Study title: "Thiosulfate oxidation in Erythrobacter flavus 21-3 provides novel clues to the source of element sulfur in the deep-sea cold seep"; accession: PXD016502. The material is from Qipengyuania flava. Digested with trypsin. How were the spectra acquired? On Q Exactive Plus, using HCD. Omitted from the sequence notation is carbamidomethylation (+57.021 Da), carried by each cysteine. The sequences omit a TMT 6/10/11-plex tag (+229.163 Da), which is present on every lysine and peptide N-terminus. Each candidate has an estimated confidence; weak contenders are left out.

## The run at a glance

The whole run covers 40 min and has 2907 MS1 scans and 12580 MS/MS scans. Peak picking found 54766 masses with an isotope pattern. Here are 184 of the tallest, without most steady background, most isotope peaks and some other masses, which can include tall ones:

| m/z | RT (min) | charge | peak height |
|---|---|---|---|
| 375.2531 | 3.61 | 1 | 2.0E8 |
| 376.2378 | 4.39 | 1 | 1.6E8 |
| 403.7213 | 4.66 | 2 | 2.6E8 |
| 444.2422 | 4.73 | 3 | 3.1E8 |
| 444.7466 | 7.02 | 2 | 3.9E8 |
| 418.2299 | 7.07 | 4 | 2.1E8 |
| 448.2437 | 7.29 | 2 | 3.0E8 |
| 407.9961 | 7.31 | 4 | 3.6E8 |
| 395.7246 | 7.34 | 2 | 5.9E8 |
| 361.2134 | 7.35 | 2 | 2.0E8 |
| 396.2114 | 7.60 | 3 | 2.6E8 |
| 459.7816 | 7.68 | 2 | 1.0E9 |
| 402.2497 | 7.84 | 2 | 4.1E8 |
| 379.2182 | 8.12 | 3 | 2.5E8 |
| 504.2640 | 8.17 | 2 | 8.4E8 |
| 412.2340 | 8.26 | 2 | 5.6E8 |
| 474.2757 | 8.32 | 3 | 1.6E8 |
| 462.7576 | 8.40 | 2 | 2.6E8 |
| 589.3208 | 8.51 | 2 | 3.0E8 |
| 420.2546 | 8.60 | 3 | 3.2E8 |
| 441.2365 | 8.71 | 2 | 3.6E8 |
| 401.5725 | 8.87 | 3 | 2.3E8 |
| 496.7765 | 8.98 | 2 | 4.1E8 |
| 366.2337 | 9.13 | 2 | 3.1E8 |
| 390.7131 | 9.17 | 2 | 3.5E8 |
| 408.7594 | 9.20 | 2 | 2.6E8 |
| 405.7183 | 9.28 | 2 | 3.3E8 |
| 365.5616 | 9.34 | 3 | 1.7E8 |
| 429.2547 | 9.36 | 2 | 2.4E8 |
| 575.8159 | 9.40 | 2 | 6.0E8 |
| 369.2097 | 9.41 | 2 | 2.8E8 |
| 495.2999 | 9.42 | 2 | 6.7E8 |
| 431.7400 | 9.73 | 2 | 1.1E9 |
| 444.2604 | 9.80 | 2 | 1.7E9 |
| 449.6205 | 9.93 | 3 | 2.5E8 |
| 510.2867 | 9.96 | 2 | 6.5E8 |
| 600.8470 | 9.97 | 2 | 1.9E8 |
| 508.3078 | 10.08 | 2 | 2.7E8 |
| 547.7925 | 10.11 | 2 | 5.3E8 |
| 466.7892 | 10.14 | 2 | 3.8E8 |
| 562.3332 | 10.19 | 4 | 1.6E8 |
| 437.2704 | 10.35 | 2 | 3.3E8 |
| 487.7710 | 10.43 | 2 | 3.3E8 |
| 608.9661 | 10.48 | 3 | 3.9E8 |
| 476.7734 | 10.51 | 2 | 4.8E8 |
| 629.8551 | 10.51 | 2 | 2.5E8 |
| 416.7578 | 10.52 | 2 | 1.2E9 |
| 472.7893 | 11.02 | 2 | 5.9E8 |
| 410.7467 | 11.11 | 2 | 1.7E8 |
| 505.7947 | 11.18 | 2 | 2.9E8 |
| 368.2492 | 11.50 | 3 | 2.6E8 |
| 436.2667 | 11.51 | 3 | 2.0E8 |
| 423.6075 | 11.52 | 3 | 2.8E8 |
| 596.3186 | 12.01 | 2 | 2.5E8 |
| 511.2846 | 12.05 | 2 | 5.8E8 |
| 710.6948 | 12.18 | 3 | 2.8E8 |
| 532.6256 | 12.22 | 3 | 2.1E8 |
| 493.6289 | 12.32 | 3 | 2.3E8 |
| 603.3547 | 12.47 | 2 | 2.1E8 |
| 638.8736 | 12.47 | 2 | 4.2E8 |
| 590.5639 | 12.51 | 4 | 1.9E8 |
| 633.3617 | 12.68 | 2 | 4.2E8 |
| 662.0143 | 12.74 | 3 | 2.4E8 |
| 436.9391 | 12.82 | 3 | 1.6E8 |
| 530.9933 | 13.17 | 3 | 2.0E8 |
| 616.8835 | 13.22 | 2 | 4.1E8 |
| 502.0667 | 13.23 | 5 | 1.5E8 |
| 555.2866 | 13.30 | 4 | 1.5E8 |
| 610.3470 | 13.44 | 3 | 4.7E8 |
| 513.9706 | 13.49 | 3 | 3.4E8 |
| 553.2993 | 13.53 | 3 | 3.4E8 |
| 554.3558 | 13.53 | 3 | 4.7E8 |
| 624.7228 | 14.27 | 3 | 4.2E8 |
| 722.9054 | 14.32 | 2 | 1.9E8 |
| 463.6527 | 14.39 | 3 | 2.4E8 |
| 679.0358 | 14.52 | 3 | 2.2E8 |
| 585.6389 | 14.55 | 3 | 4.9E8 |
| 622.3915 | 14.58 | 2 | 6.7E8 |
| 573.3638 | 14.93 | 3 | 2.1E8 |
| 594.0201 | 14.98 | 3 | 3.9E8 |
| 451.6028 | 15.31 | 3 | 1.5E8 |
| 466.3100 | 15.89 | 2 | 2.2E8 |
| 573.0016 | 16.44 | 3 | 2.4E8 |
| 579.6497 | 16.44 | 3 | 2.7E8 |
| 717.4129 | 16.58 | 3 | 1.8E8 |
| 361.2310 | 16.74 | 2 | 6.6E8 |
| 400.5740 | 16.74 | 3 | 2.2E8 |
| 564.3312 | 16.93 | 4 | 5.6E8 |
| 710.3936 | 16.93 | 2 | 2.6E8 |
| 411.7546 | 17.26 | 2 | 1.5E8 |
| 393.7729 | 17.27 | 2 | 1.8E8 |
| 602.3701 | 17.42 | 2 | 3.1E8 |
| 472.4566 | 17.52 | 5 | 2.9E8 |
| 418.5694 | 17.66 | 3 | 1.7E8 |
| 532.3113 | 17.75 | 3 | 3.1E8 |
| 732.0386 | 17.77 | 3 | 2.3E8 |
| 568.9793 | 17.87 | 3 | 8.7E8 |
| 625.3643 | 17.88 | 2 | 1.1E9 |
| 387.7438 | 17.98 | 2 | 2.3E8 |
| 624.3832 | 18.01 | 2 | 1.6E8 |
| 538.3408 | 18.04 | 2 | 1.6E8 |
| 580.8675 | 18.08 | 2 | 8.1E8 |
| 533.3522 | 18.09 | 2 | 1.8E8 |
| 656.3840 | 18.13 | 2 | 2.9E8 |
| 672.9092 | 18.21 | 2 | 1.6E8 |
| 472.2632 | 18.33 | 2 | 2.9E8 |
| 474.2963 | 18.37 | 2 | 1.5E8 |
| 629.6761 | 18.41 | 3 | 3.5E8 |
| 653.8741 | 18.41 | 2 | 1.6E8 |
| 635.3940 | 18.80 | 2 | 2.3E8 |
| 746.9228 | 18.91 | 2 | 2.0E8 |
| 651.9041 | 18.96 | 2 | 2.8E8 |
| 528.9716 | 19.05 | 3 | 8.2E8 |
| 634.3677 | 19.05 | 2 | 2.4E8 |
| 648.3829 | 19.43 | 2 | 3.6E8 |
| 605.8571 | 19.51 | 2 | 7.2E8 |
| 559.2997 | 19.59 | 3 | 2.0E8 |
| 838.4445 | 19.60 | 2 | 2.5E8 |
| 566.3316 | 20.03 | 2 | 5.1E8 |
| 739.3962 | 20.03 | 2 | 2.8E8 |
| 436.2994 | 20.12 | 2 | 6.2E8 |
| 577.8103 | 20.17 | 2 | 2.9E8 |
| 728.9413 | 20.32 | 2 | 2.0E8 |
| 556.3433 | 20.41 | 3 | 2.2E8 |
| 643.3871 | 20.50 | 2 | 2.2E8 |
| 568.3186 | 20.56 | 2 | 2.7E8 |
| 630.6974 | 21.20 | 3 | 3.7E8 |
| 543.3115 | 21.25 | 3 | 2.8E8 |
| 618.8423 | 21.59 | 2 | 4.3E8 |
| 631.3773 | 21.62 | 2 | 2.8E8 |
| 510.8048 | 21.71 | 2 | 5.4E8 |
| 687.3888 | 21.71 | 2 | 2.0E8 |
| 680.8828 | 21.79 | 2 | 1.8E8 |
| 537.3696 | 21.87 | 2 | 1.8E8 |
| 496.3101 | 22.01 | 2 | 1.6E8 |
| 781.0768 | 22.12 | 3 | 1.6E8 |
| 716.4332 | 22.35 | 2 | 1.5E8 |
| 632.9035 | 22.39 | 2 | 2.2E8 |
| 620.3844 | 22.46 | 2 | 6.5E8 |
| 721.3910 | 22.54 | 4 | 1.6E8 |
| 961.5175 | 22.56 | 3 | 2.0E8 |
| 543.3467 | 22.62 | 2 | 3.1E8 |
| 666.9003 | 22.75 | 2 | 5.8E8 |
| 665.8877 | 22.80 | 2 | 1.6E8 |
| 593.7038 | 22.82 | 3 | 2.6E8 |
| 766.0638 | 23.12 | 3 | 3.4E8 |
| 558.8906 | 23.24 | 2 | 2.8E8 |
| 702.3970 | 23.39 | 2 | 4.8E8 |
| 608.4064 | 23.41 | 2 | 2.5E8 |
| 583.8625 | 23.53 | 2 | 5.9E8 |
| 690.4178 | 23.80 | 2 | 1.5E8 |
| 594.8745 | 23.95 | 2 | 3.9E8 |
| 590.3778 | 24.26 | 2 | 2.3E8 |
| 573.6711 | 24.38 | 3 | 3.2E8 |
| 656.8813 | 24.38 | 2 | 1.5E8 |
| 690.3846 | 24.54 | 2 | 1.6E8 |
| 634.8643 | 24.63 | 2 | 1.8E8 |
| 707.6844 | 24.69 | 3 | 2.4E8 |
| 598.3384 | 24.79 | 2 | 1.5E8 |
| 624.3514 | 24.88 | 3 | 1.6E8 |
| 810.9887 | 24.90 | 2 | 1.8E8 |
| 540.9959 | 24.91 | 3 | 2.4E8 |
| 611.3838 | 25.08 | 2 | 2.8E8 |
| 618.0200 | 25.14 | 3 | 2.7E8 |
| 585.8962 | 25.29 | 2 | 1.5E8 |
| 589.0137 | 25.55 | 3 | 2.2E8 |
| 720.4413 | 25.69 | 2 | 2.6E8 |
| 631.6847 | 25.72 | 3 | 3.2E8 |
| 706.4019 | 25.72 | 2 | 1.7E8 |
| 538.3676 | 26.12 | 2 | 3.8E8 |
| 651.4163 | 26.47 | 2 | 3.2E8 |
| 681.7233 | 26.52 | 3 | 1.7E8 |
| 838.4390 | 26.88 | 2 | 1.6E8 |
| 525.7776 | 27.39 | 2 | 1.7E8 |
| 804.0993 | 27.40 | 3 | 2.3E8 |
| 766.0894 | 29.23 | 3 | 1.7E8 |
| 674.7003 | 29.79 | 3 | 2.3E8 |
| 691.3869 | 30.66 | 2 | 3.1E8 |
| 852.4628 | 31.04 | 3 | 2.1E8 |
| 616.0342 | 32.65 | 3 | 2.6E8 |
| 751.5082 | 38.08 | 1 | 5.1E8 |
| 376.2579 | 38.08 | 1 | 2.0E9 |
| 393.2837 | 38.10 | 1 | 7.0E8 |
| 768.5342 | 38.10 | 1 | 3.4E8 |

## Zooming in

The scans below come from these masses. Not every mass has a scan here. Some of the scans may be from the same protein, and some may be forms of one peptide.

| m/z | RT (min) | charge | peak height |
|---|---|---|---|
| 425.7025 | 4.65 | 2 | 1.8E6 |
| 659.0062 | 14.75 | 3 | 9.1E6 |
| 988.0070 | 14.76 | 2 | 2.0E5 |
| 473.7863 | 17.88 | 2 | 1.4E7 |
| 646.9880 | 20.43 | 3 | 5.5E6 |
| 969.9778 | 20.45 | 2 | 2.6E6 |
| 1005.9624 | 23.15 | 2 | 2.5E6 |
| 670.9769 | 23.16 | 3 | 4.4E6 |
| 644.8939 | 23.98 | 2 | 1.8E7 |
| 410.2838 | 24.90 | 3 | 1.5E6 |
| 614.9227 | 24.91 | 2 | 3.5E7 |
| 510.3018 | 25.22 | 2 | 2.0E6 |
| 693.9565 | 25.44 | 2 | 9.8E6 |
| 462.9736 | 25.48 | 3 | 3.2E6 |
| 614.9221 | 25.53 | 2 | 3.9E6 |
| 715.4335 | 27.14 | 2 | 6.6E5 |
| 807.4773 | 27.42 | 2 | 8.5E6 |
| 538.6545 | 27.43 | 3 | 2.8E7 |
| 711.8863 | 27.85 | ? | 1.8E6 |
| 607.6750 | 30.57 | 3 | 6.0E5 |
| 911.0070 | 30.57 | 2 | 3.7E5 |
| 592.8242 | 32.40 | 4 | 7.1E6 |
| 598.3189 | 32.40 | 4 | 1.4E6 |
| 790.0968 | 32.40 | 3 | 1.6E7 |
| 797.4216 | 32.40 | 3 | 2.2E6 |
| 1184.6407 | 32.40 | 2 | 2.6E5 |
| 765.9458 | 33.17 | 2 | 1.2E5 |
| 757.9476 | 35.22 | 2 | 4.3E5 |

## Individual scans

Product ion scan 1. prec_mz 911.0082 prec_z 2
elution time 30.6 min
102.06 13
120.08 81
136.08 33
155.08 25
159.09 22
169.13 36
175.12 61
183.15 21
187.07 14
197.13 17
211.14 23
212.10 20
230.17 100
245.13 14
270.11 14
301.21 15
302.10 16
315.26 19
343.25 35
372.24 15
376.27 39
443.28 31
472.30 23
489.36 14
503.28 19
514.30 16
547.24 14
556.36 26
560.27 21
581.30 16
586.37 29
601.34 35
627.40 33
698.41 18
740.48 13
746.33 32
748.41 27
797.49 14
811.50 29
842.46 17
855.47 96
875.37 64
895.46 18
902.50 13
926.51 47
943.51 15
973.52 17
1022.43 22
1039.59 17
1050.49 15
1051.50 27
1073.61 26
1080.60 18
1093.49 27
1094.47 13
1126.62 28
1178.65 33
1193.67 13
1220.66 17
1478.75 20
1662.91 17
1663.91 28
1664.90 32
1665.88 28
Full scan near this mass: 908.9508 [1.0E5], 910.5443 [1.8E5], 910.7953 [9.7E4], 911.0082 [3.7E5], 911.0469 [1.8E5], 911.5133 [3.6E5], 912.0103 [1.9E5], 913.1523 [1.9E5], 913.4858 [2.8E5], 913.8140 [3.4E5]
Interpretation: LEEFPQVQLVFSR [near certain, 99%]
Protein: CusA/CzcA family heavy metal efflux RND transporter (D0Y83_08875, A0A222EW50, Qipengyuania flava)
Fragment matches: 230.17 is whole tag; 120.08 is F immonium; 175.12 is y_1; 343.25 is b_1; 601.34 is b_3; 748.41 is b_4; 1073.61 is y_9; 472.30 is b_2; 1478.75 is y_12; 315.26 is a_1; 1220.66 is y_10; 973.52 is b_6; 245.13 is y_2-NH3; 902.50 is p-NH3++; 102.06 is E immonium

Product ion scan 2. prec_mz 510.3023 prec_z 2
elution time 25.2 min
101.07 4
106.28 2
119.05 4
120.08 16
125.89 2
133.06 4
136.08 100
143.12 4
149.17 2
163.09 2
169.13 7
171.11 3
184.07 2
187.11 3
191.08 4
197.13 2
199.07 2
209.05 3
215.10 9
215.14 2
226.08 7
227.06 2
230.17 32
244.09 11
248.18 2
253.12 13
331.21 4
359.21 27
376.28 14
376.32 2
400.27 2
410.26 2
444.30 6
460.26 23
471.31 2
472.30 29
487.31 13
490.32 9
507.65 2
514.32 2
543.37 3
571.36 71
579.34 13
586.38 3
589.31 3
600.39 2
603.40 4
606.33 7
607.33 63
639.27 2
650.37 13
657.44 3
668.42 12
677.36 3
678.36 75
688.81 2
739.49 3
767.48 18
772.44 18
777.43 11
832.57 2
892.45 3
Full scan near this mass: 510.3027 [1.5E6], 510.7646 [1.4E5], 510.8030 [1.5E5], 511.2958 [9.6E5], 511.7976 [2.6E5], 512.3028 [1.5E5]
Interpretation: ELVPVYA [very likely, 90%]
Protein: Hydantoinase/oxoprolinase family protein (D0Y83_08535, A0A5P6NBB1, Qipengyuania flava)
Fragment matches: 136.08 is Y immonium; 571.36 is b_3; 230.17 is whole tag; 472.30 is b_2; 359.21 is b_1; 767.48 is b_5; 253.12 is y_2; 668.42 is b_4; 444.30 is a_2; 331.21 is a_1; 739.49 is a_5; 543.37 is a_3

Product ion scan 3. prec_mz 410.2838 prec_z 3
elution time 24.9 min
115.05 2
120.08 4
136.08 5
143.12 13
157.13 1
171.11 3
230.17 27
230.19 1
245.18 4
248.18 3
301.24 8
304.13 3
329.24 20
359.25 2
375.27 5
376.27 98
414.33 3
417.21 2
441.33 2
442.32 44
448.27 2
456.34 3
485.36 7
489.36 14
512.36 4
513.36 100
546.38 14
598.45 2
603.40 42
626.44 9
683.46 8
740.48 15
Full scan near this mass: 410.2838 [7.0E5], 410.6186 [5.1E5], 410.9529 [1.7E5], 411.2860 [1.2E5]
Interpretation: VLAIGGLK [near certain, 99%]
Protein: Lon protease (lon, A0A5P6NBC9, Qipengyuania flava)
Fragment matches: 513.36 is b_3; 376.27 is y_1; 442.32 is b_2; 603.40 is y_4; 230.17 is whole tag; 329.24 is b_1; 740.48 is b_6; 546.38 is y_3; 489.36 is y_2; 143.12 is int(IG-CO); 626.44 is b_4; 301.24 is a_1; 683.46 is b_5; 485.36 is a_3; 245.18 is y_2++; 171.11 is int(IG); 414.33 is a_2; 359.25 is y_1-NH3; 598.45 is a_4; 115.05 is int(GG)

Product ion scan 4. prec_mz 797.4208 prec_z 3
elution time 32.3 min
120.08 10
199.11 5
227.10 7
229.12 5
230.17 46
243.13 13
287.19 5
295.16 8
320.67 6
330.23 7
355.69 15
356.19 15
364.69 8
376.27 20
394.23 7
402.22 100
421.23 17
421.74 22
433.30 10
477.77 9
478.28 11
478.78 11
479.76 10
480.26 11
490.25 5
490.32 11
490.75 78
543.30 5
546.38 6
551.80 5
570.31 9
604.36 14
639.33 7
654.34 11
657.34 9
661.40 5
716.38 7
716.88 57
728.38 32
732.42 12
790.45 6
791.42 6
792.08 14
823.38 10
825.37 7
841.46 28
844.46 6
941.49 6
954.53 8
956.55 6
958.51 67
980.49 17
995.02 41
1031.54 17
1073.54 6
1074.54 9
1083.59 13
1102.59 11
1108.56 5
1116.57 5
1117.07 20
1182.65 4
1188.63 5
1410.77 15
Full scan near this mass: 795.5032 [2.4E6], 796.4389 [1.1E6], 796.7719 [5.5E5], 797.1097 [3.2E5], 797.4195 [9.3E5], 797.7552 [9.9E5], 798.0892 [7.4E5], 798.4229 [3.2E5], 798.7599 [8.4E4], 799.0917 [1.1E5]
Interpretation: GDPASALLEVLDPEQNNK and a sodium ion in place of a proton (+21.982 Da), position not fixed by the fragments [very likely, 90%]
Protein: Lon protease (lon, A0A5P6NBC9, Qipengyuania flava)
Fragment matches: 402.22 is b_2; 958.51 is y_6; 230.17 is whole tag; 995.02 is y_16++; 728.38 is b_6; 841.46 is b_7; 376.27 is y_1; 604.36 is y_3; 243.13 is int(LE); 1083.59 is b_9; 732.42 is y_4; 480.26 is y_6++ M+1; 490.32 is y_2; 654.34 is y_9++; 479.76 is y_6++; 570.31 is b_4; 657.34 is b_5; 954.53 is b_8; 639.33 is b_5-H2O; 227.10 is int(PE); 941.49 is y_6-NH3; 791.42 is p-H2O+++; 287.19 is b_1; 199.11 is int(PE-CO); 229.12 is int(EV); 1182.65 is b_10

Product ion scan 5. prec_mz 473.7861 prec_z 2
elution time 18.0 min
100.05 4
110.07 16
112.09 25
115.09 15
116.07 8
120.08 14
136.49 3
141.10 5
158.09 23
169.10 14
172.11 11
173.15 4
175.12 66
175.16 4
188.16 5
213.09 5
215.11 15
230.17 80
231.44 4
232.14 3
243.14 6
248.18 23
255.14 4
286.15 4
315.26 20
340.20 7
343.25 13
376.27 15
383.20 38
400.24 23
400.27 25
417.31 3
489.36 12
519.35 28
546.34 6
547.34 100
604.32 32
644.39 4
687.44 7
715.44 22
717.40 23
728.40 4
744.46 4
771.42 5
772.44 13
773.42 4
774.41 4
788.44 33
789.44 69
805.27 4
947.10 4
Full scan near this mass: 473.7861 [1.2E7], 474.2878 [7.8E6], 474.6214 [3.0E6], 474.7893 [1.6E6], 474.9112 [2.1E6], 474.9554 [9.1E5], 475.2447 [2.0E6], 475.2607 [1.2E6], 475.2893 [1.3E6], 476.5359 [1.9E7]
Interpretation: LGFPAGR [near certain, 99%]
Protein: Hydantoinase/oxoprolinase family protein (D0Y83_08535, A0A5P6NBB1, Qipengyuania flava)
Fragment matches: 547.34 is b_3; 230.17 is whole tag; 175.12 is y_1; 383.20 is y_4-NH3; 604.32 is y_6; 519.35 is a_3; 400.27 is b_2; 112.09 is R-NH3 immonium; 158.09 is y_1-NH3; 400.24 is y_4; 715.44 is b_5; 315.26 is a_1; 215.11 is y_2-NH3; 120.08 is F immonium; 169.10 is int(PA); 343.25 is b_1; 687.44 is a_5; 141.10 is int(PA-CO); 644.39 is b_4; 286.15 is y_3-NH3; 232.14 is y_2

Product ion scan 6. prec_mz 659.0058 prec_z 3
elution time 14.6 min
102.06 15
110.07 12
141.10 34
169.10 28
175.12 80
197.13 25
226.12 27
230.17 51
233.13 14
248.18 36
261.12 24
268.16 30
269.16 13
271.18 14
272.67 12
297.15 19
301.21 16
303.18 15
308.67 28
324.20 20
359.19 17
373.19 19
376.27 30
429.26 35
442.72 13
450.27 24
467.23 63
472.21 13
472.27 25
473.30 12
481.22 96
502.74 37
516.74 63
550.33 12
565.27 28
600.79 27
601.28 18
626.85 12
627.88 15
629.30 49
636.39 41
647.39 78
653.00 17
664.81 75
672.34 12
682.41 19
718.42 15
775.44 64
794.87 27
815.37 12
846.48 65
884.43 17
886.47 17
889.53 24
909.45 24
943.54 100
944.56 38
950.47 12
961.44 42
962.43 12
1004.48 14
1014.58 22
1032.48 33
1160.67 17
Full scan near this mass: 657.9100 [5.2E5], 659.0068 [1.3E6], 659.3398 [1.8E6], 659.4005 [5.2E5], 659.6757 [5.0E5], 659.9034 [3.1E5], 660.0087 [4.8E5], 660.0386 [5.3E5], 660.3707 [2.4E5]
Interpretation: DRDESEAPAGAPYVIR [near certain, 99%]
Protein: Glutamate--tRNA ligase (gltX, A0A5P6NF30, Qipengyuania flava)
Fragment matches: 943.54 is y_9; 481.22 is b_6++; 175.12 is y_1; 647.39 is y_5; 664.81 is b_11++; 846.48 is y_8; 775.44 is y_7; 516.74 is b_7++; 230.17 is whole tag; 629.30 is b_10++; 961.44 is b_6; 141.10 is int(AP-CO); 1032.48 is b_7; 565.27 is b_8++; 308.67 is b_3++; 169.10 is int(AP); 794.87 is b_13++; 226.12 is int(PAG); 600.79 is b_9++; 472.27 is y_9++; 261.12 is int(PY); 1014.58 is y_10; 324.20 is y_5++; 297.15 is int(APAG); 373.19 is b_4++; 653.00 is p-H2O+++; 102.06 is E immonium; 718.42 is y_6; 233.13 is int(PY-CO); 271.18 is y_2-NH3; 1004.48 is a_7; 472.21 is b_6-H2O++; 473.30 is a_2; 815.37 is b_5-NH3; 550.33 is y_4

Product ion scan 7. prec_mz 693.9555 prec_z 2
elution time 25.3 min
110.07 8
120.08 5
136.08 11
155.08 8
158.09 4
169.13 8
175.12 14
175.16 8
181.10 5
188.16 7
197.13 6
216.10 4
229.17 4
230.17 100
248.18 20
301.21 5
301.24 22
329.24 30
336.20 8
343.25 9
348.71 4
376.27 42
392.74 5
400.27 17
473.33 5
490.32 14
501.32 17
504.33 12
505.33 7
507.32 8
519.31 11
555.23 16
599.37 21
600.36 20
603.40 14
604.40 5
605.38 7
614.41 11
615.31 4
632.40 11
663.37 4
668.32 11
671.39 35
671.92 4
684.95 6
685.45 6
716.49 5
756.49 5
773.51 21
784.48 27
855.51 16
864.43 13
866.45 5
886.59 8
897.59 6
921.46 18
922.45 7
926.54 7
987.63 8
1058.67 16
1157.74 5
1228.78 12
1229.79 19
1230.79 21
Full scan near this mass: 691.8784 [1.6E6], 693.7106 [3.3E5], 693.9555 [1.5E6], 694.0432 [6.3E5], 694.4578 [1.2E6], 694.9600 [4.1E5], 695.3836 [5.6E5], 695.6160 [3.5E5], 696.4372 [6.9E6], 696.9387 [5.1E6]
Interpretation: VATLGLLNK [near certain, 99%]
Protein: DUF2155 domain-containing protein (D0Y83_15525, A0A5P6NEW1, Qipengyuania flava)
Fragment matches: 230.17 is whole tag; 376.27 is y_1; 329.24 is b_1; 301.24 is a_1; 773.51 is y_5; 400.27 is b_2; 501.32 is b_3; 1058.67 is y_8; 603.40 is y_3; 490.32 is y_2; 614.41 is b_4; 886.59 is y_6; 987.63 is y_7; 897.59 is b_7; 685.45 is p-H2O++ M+1; 684.95 is p-H2O++; 756.49 is y_5-NH3; 716.49 is y_4; 473.33 is a_3

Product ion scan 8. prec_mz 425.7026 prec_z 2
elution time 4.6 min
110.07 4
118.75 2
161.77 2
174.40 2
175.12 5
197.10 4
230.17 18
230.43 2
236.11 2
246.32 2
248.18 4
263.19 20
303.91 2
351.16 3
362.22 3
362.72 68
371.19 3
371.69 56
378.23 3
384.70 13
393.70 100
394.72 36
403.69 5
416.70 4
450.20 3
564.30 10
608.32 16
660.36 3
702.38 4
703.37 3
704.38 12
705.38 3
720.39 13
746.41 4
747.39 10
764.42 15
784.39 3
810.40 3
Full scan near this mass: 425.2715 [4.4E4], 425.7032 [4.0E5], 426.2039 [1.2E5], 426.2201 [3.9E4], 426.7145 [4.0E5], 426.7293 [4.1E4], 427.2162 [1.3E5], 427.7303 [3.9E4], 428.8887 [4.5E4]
Interpretation: no confident match

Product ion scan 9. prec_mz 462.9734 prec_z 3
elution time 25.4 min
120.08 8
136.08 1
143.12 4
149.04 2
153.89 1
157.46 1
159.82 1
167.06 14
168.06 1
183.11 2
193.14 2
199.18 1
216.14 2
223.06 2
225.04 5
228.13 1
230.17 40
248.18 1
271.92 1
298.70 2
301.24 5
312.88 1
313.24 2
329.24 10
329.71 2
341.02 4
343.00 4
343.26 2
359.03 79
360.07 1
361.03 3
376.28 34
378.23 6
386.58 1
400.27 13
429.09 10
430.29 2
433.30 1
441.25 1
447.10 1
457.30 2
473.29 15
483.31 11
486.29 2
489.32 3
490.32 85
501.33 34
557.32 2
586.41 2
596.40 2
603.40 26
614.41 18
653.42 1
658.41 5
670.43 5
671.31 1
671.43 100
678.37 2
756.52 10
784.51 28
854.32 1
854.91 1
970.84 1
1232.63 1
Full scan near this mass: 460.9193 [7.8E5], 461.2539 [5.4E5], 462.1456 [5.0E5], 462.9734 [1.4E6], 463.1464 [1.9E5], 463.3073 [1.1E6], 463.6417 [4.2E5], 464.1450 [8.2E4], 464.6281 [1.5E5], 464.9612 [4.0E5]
Same neutral mass as scan 7, in a different charge state and at about the same time. Recurring here: scan 7's b_1, b_2, b_3, b_4, y_1, y_2 and y_3.
Interpretation: VATLGLLNK [near certain, 99%]
Protein: DUF2155 domain-containing protein (D0Y83_15525, A0A5P6NEW1, Qipengyuania flava)
Fragment matches: 671.43 is b_5; 490.32 is y_2; 230.17 is whole tag; 376.28 is y_1; 501.33 is b_3; 784.51 is b_6; 603.40 is y_3; 614.41 is b_4; 400.27 is b_2; 483.31 is b_3-H2O; 329.24 is b_1; 756.52 is a_6; 301.24 is a_1; 586.41 is a_4; 596.40 is b_4-H2O; 457.30 is p-NH3+++; 228.13 is int(LN); 653.42 is b_5-H2O

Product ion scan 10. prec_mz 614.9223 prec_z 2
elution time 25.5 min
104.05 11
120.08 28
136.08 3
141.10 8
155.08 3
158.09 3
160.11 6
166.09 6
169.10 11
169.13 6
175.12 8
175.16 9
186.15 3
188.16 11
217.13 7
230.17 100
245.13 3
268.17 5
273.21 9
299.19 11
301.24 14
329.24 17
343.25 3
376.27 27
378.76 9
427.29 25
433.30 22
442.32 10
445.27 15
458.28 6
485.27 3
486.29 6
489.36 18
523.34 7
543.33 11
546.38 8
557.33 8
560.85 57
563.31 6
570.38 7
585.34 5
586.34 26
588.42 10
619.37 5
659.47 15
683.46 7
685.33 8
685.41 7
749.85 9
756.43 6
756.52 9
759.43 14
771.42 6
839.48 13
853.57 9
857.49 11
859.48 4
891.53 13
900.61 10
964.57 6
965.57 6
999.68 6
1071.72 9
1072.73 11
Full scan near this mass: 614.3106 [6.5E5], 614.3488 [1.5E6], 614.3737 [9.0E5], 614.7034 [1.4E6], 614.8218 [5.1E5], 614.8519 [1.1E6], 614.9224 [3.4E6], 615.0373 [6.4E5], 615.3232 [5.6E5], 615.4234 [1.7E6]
The same neutral mass as scan 3, in a different charge state. The peaks in common include scan 3's b_1, b_2, b_5, y_1, y_2 and y_3.
Interpretation: VLAIGGLK [likely, 80%] or VLAGIGLK [long shot, 15%]
Protein: Lon protease (lon, A0A5P6NBC9, Qipengyuania flava), if the peptide is right
Fragment matches under the best match: 230.17 is whole tag; 376.27 is y_1; 489.36 is y_2; 329.24 is b_1; 301.24 is a_1; 442.32 is b_2; 900.61 is y_7; 853.57 is b_7; 546.38 is y_3; 683.46 is b_5
Further peaks fit a co-eluting peptide: IGADVATMPPAVIK (3+, m/z 614.37): 586.34 is b_4; 659.47 is y_4; 685.41 is b_5; 756.52 is y_5; 857.49 is b_7

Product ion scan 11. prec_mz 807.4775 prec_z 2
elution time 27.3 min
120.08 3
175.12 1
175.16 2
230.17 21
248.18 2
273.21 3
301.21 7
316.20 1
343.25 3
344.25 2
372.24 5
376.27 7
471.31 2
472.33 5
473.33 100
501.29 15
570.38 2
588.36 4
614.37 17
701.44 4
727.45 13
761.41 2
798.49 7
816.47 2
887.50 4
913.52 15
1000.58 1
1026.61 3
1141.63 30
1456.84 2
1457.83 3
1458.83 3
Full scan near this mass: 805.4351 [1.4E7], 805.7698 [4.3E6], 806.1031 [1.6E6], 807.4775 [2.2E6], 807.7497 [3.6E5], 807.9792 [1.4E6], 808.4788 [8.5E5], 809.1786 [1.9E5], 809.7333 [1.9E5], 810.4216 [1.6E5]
Interpretation: AAELIADIDPK [near certain, 99%]
Protein: Hydantoinase/oxoprolinase family protein (D0Y83_08535, A0A5P6NBB1, Qipengyuania flava)
Fragment matches: 473.33 is y_2; 1141.63 is b_9; 230.17 is whole tag; 614.37 is b_4; 501.29 is b_3; 913.52 is b_7; 727.45 is b_5; 798.49 is b_6; 301.21 is b_1; 376.27 is y_1; 372.24 is b_2; 588.36 is y_3; 701.44 is y_4; 887.50 is y_6; 273.21 is a_1; 1026.61 is b_8; 816.47 is y_5; 344.25 is a_2; 1000.58 is y_7

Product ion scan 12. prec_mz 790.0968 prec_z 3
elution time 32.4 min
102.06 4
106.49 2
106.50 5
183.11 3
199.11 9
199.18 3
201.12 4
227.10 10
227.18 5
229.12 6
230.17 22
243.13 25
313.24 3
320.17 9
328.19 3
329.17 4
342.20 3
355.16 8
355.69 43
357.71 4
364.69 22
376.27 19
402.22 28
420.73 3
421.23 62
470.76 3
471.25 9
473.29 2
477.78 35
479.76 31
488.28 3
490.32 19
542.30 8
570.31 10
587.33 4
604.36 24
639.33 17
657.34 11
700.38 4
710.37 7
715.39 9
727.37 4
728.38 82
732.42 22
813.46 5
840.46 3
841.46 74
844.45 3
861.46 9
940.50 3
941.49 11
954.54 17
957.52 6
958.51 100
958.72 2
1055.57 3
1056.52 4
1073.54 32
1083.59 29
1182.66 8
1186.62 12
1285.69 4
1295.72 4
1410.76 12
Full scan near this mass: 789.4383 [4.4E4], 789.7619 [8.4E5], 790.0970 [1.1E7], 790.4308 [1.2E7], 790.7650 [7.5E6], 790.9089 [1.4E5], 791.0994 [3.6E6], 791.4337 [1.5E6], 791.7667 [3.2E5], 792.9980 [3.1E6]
Compared with scan 4, this peptide measures about 21.97 Da lighter. The peaks in common include scan 4's b_9, b_10, y_1, y_2, y_3, y_4, y_6 and y_6++.
Interpretation: GDPASALLEVLDPEQNNK [near certain, 99%]
Protein: Lon protease (lon, A0A5P6NBC9, Qipengyuania flava)
Fragment matches: 958.51 is y_6; 728.38 is b_6; 841.46 is b_7; 1073.54 is y_7; 479.76 is y_6++; 1083.59 is b_9; 402.22 is b_2; 243.13 is int(LE); 604.36 is y_3; 732.42 is y_4; 230.17 is whole tag; 376.27 is y_1; 490.32 is y_2; 954.54 is b_8; 639.33 is b_5-H2O; 1410.76 is b_12; 1186.62 is y_8; 941.49 is y_6-NH3; 657.34 is b_5; 227.10 is int(PE); 570.31 is b_4; 715.39 is y_4-NH3; 471.25 is y_6-NH3++; 861.46 is y_5; 199.11 is int(PE-CO); 1182.66 is b_10; 710.37 is b_6-H2O; 229.12 is int(EV); 227.18 is int(LL); 813.46 is a_7; 1285.69 is y_9; 201.12 is int(EV-CO); 1056.52 is y_7-NH3; 700.38 is a_6; 587.33 is y_3-NH3; 102.06 is E immonium; 328.19 is int(VLD); 342.20 is int(LEV); 940.50 is y_6-H2O; 470.76 is y_6-H2O++; 199.18 is int(LL-CO); 473.29 is y_2-NH3

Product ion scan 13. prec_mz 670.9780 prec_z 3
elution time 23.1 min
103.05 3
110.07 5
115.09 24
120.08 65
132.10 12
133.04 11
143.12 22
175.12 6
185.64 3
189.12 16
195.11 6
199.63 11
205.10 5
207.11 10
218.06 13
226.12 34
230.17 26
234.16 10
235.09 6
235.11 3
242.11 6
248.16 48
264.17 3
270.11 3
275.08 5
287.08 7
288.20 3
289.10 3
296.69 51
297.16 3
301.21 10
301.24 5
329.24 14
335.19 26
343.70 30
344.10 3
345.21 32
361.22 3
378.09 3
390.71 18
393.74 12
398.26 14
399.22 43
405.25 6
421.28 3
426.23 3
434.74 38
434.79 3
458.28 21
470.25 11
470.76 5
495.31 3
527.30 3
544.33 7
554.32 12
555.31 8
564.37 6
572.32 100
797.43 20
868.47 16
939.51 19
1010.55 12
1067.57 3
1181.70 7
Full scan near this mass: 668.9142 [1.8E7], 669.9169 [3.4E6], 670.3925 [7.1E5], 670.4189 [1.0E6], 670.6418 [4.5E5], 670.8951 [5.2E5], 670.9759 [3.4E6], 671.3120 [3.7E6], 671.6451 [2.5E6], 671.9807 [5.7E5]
Interpretation: VENPQAAAGCGCGSSFGI [near certain, 99%]
Protein: Heme biosynthesis protein HemY (erpA, A0A222ERE4, Qipengyuania flava)
Fragment matches: 572.32 is b_3; 120.08 is F immonium; 230.17 is whole tag; 458.28 is b_2; 797.43 is b_5; 939.51 is b_7; 868.47 is b_6; 189.12 is y_2; 329.24 is b_1; 132.10 is y_1; 554.32 is b_3-H2O; 1010.55 is b_8; 133.04 is C(cam) immonium; 544.33 is a_3; 301.24 is a_1; 275.08 is int(GCG); 378.09 is int(CGC); 297.16 is int(PQA); 1067.57 is b_9; 289.10 is int(AGC)

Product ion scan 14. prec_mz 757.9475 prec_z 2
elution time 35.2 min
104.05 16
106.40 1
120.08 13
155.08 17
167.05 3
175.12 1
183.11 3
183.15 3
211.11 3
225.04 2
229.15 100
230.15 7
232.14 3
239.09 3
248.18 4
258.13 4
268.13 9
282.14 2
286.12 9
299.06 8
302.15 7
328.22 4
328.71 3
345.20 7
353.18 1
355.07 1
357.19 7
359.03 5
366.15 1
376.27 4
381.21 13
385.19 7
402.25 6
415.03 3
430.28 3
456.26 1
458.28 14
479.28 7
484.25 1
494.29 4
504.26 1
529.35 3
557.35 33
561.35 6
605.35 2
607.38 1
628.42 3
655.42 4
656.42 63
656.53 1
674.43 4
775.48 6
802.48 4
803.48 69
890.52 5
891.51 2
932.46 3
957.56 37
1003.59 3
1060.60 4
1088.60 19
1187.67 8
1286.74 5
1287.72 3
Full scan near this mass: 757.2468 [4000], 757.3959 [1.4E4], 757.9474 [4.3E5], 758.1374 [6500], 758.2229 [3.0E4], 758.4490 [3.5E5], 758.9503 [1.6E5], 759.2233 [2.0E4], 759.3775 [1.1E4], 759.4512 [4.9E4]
Interpretation: DIVVFPGMVVPL [near certain, 99%]
Protein: Lon protease (lon, A0A5P6NBC9, Qipengyuania flava)
Fragment matches: 229.15 is y_2; 803.48 is b_5; 656.42 is b_4; 957.56 is b_7; 557.35 is b_3; 1088.60 is b_8; 155.08 is int(PG); 104.05 is M immonium; 458.28 is b_2; 120.08 is F immonium; 286.12 is int(PGM); 1187.67 is b_9; 385.19 is int(PGMV); 302.15 is int(FPG); 345.20 is b_1; 1286.74 is b_10; 1060.60 is a_8; 328.22 is y_3; 430.28 is a_2; 628.42 is a_4; 529.35 is a_3; 484.25 is int(PGMVV)

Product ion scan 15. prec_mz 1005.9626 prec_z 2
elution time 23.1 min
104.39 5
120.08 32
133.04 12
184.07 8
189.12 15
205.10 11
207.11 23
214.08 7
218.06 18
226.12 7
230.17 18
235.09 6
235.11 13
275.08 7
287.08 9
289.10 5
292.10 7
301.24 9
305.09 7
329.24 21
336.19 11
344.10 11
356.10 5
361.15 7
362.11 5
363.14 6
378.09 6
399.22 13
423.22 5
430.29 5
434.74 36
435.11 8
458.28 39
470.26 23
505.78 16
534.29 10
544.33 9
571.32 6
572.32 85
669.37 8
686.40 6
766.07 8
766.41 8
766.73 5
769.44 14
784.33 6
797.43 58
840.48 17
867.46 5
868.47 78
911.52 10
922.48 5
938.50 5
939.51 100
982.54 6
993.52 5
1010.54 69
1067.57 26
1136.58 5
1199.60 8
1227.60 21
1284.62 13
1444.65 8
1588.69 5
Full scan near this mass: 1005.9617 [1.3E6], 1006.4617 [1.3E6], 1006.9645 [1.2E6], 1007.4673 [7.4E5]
Same neutral mass as scan 13, in a different charge state and at about the same time. Shared peaks include that scan's b_2, b_3, b_5, b_6, b_7, b_8, b_9 and y_2.
Interpretation: VENPQAAAGCGCGSSFGI [near certain, 99%]
Protein: Heme biosynthesis protein HemY (erpA, A0A222ERE4, Qipengyuania flava)
Fragment matches: 939.51 is b_7; 572.32 is b_3; 868.47 is b_6; 1010.54 is b_8; 797.43 is b_5; 458.28 is b_2; 120.08 is F immonium; 1067.57 is b_9; 207.11 is int(SF-CO); 1227.60 is b_10; 329.24 is b_1; 230.17 is whole tag; 218.06 is int(GC); 840.48 is a_6; 189.12 is y_2; 769.44 is a_5; 235.11 is int(SF); 1284.62 is b_11; 133.04 is C(cam) immonium; 336.19 is y_3; 205.10 is int(FG); 911.52 is a_7; 544.33 is a_3; 301.24 is a_1; 287.08 is int(CGS-H2O); 669.37 is b_4; 1444.65 is b_12; 1199.60 is a_10; 435.11 is int(GCGC); 226.12 is int(PQ); 305.09 is int(CGS); 275.08 is int(GCG); 982.54 is a_8; 378.09 is int(CGC); 784.33 is y_8; 993.52 is b_8-NH3; 289.10 is int(AGC); 1588.69 is b_14; 362.11 is int(GCGS); 430.29 is a_2; 922.48 is b_7-NH3; 423.22 is y_4

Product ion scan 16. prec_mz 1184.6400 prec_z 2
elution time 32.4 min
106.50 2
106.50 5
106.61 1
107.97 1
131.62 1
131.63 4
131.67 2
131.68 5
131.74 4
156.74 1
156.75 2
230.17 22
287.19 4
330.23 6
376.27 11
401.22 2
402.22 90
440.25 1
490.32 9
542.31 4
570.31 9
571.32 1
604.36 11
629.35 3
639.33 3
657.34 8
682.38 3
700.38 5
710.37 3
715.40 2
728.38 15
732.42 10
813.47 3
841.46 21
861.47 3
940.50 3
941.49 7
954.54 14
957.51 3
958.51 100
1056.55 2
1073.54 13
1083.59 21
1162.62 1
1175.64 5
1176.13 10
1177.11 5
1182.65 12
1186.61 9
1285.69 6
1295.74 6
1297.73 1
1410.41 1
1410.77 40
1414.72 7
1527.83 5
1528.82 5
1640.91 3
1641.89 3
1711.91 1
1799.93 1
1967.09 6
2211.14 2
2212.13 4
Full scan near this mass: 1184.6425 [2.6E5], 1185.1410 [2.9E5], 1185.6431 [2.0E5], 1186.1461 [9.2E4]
Same neutral mass as scan 12, in a different charge state and at about the same time. The peaks in common include that scan's y_2, y_3, y_4, y_5, y_6, y_7, y_8 and y_9.
Interpretation: GDPASALLEVLDPEQNNK [near certain, 99%]
Protein: Lon protease (lon, A0A5P6NBC9, Qipengyuania flava)
Fragment matches: 958.51 is y_6; 402.22 is b_2; 1410.77 is b_12; 230.17 is whole tag; 841.46 is b_7; 1083.59 is b_9; 728.38 is b_6; 954.54 is b_8; 1073.54 is y_7; 1182.65 is b_10; 604.36 is y_3; 376.27 is y_1; 732.42 is y_4; 1176.13 is p-NH3++; 490.32 is y_2; 570.31 is b_4; 1186.61 is y_8; 657.34 is b_5; 941.49 is y_6-NH3; 1414.72 is y_10; 1285.69 is y_9; 1295.74 is b_11; 1175.64 is p-H2O++; 700.38 is a_6; 1528.82 is y_11 M+1; 1527.83 is y_11; 542.31 is a_4; 287.19 is b_1; 639.33 is b_5-H2O; 1640.91 is y_12; 629.35 is a_5; 813.47 is a_7; 940.50 is y_6-H2O; 710.37 is b_6-H2O; 861.47 is y_5; 715.40 is y_4-NH3; 440.25 is int(PASAL)

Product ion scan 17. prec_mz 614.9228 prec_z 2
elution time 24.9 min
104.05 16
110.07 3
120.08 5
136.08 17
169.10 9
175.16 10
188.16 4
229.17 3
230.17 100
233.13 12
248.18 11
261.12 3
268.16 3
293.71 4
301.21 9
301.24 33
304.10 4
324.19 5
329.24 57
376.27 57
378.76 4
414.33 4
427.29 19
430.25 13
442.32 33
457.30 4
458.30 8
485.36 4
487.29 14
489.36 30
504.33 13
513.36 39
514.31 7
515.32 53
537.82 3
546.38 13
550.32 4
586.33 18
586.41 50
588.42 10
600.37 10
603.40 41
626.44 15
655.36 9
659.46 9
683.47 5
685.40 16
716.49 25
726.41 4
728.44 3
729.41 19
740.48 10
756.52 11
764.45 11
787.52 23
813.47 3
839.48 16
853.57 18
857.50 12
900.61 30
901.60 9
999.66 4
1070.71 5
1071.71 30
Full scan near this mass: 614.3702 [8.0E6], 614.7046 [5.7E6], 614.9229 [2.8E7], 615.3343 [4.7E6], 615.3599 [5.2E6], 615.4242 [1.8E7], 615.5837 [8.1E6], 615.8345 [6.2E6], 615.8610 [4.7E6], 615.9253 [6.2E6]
Same neutral mass as scan 3, in a different charge state and at about the same time. Recurring here: scan 3's b_3, b_4, b_5, b_6, y_1, y_2, y_3 and y_4.
Interpretation: VLAIGGLK [near certain, 99%]
Protein: Lon protease (lon, A0A5P6NBC9, Qipengyuania flava)
Fragment matches: 230.17 is whole tag; 329.24 is b_1; 376.27 is y_1; 603.40 is y_4; 513.36 is b_3; 301.24 is a_1; 442.32 is b_2; 489.36 is y_2; 900.61 is y_7; 716.49 is y_5; 787.52 is y_6; 853.57 is b_7; 626.44 is b_4; 546.38 is y_3; 740.48 is b_6; 683.47 is b_5; 414.33 is a_2; 485.36 is a_3
Further peaks fit a co-eluting peptide: IGADVATMPPAVIK (3+, m/z 614.37): 588.42 is y_3; 659.46 is y_4; 685.40 is b_5; 756.52 is y_5; 857.50 is b_7

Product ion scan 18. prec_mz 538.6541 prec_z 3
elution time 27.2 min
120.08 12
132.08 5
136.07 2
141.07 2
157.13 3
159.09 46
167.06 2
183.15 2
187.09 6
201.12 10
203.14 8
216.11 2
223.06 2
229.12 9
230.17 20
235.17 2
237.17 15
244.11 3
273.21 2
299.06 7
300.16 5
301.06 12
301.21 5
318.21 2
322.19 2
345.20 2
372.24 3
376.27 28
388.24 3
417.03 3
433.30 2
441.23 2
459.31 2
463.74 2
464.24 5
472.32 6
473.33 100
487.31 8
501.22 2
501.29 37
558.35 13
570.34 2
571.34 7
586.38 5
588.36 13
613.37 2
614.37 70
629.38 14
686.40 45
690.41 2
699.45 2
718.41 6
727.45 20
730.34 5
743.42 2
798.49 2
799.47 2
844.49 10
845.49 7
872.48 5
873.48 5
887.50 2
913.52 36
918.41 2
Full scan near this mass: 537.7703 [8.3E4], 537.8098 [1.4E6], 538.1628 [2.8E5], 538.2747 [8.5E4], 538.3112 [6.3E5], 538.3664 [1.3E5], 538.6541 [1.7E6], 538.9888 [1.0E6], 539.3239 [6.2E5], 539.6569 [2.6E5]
The same neutral mass as scan 11, at another charge and at about the same time. Shared peaks include scan 11's b_4, b_5, b_6, b_7, y_1, y_2, y_3 and y_6.
Interpretation: AAELIADIDPK [near certain, 99%]
Protein: Hydantoinase/oxoprolinase family protein (D0Y83_08535, A0A5P6NBB1, Qipengyuania flava)
Fragment matches: 473.33 is y_2; 614.37 is b_4; 501.29 is b_3; 913.52 is b_7; 376.27 is y_1; 727.45 is b_5; 230.17 is whole tag; 237.17 is y_2++; 588.36 is y_3; 201.12 is int(DI-CO); 229.12 is int(DI); 300.16 is int(IAD); 301.21 is b_1; 586.38 is a_4; 372.24 is b_2; 798.49 is b_6; 887.50 is y_6; 570.34 is y_3-H2O; 273.21 is a_1

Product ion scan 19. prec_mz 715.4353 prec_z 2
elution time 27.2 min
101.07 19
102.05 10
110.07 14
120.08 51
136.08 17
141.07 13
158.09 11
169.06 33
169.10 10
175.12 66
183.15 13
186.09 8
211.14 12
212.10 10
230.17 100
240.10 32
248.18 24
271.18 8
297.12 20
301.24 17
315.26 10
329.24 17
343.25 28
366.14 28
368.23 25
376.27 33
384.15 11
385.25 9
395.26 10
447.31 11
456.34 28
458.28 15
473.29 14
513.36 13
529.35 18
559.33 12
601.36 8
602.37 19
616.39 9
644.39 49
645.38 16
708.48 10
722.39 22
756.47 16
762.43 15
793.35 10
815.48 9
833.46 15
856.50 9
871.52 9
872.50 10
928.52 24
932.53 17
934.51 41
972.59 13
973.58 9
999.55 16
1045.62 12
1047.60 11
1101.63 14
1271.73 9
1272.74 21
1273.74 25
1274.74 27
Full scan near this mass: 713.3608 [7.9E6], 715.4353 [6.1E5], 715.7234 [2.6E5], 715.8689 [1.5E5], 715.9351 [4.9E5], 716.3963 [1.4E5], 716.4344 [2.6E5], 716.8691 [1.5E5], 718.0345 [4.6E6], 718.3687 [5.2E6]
Interpretation: VETYPLLPLR [near certain, 99%]
Protein: Lon protease (lon, A0A5P6NBC9, Qipengyuania flava)
Fragment matches: 230.17 is whole tag; 175.12 is y_1; 368.23 is y_3-NH3; 722.39 is b_4; 329.24 is b_1; 301.24 is a_1; 932.53 is b_6; 136.08 is Y immonium; 458.28 is b_2; 1101.63 is y_9; 972.59 is y_8; 1045.62 is b_7; 559.33 is b_3; 158.09 is y_1-NH3; 708.48 is y_6; 102.05 is E immonium; 385.25 is y_3; 271.18 is y_2-NH3

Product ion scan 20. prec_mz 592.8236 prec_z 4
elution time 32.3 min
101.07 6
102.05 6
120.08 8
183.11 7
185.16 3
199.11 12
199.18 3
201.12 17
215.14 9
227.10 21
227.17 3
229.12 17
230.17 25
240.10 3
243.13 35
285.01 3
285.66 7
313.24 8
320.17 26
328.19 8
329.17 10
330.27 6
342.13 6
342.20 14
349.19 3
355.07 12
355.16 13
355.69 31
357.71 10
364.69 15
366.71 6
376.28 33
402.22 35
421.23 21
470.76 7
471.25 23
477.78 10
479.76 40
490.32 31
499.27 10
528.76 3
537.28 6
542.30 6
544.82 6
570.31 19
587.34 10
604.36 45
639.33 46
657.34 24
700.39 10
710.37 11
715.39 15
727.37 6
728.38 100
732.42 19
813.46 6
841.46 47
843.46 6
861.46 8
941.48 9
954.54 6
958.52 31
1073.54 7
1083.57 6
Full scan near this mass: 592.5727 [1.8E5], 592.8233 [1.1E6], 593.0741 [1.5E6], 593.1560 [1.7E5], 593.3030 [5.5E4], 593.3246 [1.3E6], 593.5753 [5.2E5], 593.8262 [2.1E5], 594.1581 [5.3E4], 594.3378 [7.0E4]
The same neutral mass as scan 16, in a different charge state and at about the same time. The peaks in common include scan 16's b_8, y_1, y_2, y_3, y_4, y_5, y_6 and y_7.
Interpretation: GDPASALLEVLDPEQNNK [near certain, 99%]
Protein: Lon protease (lon, A0A5P6NBC9, Qipengyuania flava)
Fragment matches: 728.38 is b_6; 841.46 is b_7; 639.33 is b_5-H2O; 604.36 is y_3; 479.76 is y_6++; 243.13 is int(LE); 402.22 is b_2; 376.28 is y_1; 490.32 is y_2; 958.52 is y_6; 230.17 is whole tag; 657.34 is b_5; 471.25 is y_6-NH3++; 227.10 is int(PE); 570.31 is b_4; 732.42 is y_4; 229.12 is int(EV); 201.12 is int(EV-CO); 715.39 is y_4-NH3; 342.20 is int(LEV); 355.16 is int(PEQ); 199.11 is int(PE-CO); 710.37 is b_6-H2O; 499.27 is b_3; 587.34 is y_3-NH3; 700.39 is a_6; 215.14 is int(LE-CO); 941.48 is y_6-NH3; 861.46 is y_5; 328.19 is int(VLD); 1073.54 is y_7; 470.76 is y_6-H2O++; 813.46 is a_7; 843.46 is y_5-H2O; 954.54 is b_8; 366.71 is y_4++; 101.07 is Q immonium; 102.05 is E immonium; 342.13 is int(DPE); 537.28 is y_7++; 528.76 is y_7-NH3++; 227.17 is int(LL); 199.18 is int(LL-CO)

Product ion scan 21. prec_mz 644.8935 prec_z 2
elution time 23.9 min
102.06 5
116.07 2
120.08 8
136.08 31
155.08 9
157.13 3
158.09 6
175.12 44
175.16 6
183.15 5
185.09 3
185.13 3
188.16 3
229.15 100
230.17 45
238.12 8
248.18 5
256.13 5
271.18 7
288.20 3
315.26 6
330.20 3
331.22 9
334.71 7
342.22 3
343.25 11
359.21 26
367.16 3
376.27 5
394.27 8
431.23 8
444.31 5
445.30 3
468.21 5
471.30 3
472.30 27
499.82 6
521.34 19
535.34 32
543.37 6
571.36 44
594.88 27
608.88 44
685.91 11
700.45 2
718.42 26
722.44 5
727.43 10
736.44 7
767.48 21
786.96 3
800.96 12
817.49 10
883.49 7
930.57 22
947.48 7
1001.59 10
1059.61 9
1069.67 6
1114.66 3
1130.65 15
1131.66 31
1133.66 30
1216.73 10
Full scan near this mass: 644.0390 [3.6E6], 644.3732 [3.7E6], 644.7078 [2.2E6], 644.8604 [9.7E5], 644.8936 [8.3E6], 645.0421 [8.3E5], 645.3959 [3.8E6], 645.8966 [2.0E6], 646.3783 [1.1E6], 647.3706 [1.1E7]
Against scan 2, the neutral mass is about 269.18 Da heavier. Recurring here: that scan's b_1, b_2, b_3 and b_5.
Interpretation: ELVPVYAIR [near certain, 99%]
Protein: Hydantoinase/oxoprolinase family protein (D0Y83_08535, A0A5P6NBB1, Qipengyuania flava)
Fragment matches: 230.17 is whole tag; 571.36 is b_3; 175.12 is y_1; 136.08 is Y immonium; 472.30 is b_2; 718.42 is y_6; 359.21 is b_1; 767.48 is b_5; 817.49 is y_7; 1001.59 is b_7; 331.22 is a_1; 431.23 is int(PVYA); 271.18 is y_2-NH3; 543.37 is a_3; 158.09 is y_1-NH3; 102.06 is E immonium; 1114.66 is b_8; 288.20 is y_2; 342.22 is y_3-NH3

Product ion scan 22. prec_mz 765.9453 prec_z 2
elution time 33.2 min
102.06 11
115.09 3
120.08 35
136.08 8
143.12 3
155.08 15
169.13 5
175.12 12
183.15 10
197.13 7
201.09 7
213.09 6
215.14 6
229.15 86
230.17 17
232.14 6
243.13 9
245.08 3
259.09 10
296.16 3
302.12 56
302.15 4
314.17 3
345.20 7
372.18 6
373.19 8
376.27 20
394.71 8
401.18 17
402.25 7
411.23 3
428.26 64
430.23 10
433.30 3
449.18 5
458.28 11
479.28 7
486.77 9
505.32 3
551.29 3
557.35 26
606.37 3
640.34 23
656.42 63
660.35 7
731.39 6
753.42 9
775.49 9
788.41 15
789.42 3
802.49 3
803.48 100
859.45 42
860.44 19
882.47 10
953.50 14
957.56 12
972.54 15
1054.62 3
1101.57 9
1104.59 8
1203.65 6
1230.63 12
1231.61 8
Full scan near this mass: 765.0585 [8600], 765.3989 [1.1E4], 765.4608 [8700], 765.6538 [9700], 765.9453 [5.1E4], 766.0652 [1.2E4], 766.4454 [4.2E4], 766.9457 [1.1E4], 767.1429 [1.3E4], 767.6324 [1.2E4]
Compared with scan 14, this peptide measures about 16.00 Da heavier. Recurring here: scan 14's b_1, b_2, b_3, b_4, b_5, b_7 and y_2. Moved by the same mass: scan 14's b_8 to 1104.59.
Interpretation: DIVVFPGM(ox)VVPL [near certain, 99%]
Protein: Lon protease (lon, A0A5P6NBC9, Qipengyuania flava)
Fragment matches: 803.48 is b_5; 229.15 is y_2; 656.42 is b_4; 302.12 is int(PGM(ox)); 120.08 is F immonium; 557.35 is b_3; 401.18 is int(PGM(ox)V); 957.56 is b_7; 458.28 is b_2; 775.49 is a_5; 1104.59 is b_8; 345.20 is b_1; 449.18 is int(FPGM(ox)); 302.15 is int(FPG)

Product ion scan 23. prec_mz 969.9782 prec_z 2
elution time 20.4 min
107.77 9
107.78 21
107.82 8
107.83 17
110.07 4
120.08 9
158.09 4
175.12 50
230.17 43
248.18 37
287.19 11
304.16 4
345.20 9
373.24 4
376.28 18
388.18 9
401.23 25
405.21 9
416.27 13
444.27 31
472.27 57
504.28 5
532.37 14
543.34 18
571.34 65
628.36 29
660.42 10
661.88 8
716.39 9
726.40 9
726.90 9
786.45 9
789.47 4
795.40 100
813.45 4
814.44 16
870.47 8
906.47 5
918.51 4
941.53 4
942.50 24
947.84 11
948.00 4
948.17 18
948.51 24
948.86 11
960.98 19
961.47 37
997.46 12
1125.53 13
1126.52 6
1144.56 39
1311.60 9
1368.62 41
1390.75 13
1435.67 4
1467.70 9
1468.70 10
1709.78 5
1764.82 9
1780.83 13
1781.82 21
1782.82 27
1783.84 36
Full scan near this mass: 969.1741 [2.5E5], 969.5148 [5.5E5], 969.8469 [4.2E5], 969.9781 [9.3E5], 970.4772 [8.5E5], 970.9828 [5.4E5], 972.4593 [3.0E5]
Interpretation: GNAVGWQSDGSFVTER [near certain, 99%]
Protein: CusA/CzcA family heavy metal efflux RND transporter (D0Y83_08875, A0A222EW50, Qipengyuania flava)
Fragment matches: 795.40 is y_7; 571.34 is b_4; 472.27 is b_3; 175.12 is y_1; 230.17 is whole tag; 1368.62 is y_12; 1144.56 is b_9; 961.47 is p-NH3++; 444.27 is a_3; 628.36 is b_5; 401.23 is b_2; 942.50 is b_7; 960.98 is p-H2O++; 543.34 is a_4; 814.44 is b_6; 1125.53 is y_10; 997.46 is y_9; 287.19 is b_1; 1468.70 is y_13 M+1; 1311.60 is y_11; 1467.70 is y_13; 388.18 is y_3-NH3; 405.21 is y_3; 120.08 is F immonium; 1764.82 is b_15; 504.28 is y_4; 158.09 is y_1-NH3; 1435.67 is b_12; 304.16 is y_2; 373.24 is a_2

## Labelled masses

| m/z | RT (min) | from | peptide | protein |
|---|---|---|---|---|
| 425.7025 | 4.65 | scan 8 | unassigned | - |
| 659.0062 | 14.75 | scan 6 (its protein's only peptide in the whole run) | DRDESEAPAGAPYVIR | gltX (rests on one peptide) |
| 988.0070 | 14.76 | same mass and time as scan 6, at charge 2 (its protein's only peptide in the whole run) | DRDESEAPAGAPYVIR | gltX (rests on one peptide) |
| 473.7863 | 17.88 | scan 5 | LGFPAGR | Hydantoinase/oxoprolinase family protein (A0A5P6NBB1) |
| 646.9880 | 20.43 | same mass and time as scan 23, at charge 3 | GNAVGWQSDGSFVTER | CusA/CzcA family heavy metal efflux RND transporter (A0A222EW50) |
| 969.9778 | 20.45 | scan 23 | GNAVGWQSDGSFVTER | CusA/CzcA family heavy metal efflux RND transporter (A0A222EW50) |
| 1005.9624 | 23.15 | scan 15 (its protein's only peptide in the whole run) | VENPQAAAGCGCGSSFGI | erpA (rests on one peptide) |
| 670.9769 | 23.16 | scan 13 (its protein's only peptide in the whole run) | VENPQAAAGCGCGSSFGI | erpA (rests on one peptide) |
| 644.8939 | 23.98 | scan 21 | ELVPVYAIR | Hydantoinase/oxoprolinase family protein (A0A5P6NBB1) |
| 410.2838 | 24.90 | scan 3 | VLAIGGLK | lon |
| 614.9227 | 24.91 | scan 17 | VLAIGGLK | lon |
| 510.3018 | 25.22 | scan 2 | ELVPVYA | Hydantoinase/oxoprolinase family protein (A0A5P6NBB1) |
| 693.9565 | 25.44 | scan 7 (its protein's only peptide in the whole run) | VATLGLLNK | DUF2155 domain-containing protein (A0A5P6NEW1) (rests on one peptide) |
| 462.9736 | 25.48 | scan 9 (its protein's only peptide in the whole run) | VATLGLLNK | DUF2155 domain-containing protein (A0A5P6NEW1) (rests on one peptide) |
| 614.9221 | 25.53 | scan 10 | VLAIGGLK (uncertain) | lon, if the peptide is right |
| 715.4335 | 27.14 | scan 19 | VETYPLLPLR | lon |
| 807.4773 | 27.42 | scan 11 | AAELIADIDPK | Hydantoinase/oxoprolinase family protein (A0A5P6NBB1) |
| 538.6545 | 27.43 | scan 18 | AAELIADIDPK | Hydantoinase/oxoprolinase family protein (A0A5P6NBB1) |
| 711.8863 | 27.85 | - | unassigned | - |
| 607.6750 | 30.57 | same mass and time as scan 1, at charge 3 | LEEFPQVQLVFSR | CusA/CzcA family heavy metal efflux RND transporter (A0A222EW50) |
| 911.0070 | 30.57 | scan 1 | LEEFPQVQLVFSR | CusA/CzcA family heavy metal efflux RND transporter (A0A222EW50) |
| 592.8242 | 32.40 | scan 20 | GDPASALLEVLDPEQNNK | lon |
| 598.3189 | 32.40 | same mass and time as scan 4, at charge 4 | GDPASALLEVLDPEQNNK, carrying a sodium ion in place of a proton (+21.982 Da) at an undetermined site | lon |
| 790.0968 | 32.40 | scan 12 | GDPASALLEVLDPEQNNK | lon |
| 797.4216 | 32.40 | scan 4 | GDPASALLEVLDPEQNNK with a sodium ion in place of a proton (+21.982 Da); the site is not settled | lon |
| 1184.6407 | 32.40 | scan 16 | GDPASALLEVLDPEQNNK | lon |
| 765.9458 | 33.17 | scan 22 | DIVVFPGM(ox)VVPL | lon |
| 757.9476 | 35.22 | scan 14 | DIVVFPGMVVPL | lon |

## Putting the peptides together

- Scans 1 and 23: 2 peptides of CusA/CzcA family heavy metal efflux RND transporter (D0Y83_08875, A0A222EW50, Qipengyuania flava). These scans cover residues 173-188 and 636-648 of its 1103 residues.
- Scans 2, 5, 11, 18 and 21: 4 peptides of Hydantoinase/oxoprolinase family protein (D0Y83_08535, A0A5P6NBB1, Qipengyuania flava). These scans cover residues 77-92 and 166-176 of its 519 residues.
- Scans 3, 4, 12, 14, 16, 17, 19, 20 and 22: 4 peptides of Lon protease (lon, A0A5P6NBC9, Qipengyuania flava). These scans cover residues 2-23, 428-445 and 706-713 of its 795 residues. Scan 10 may belong here too.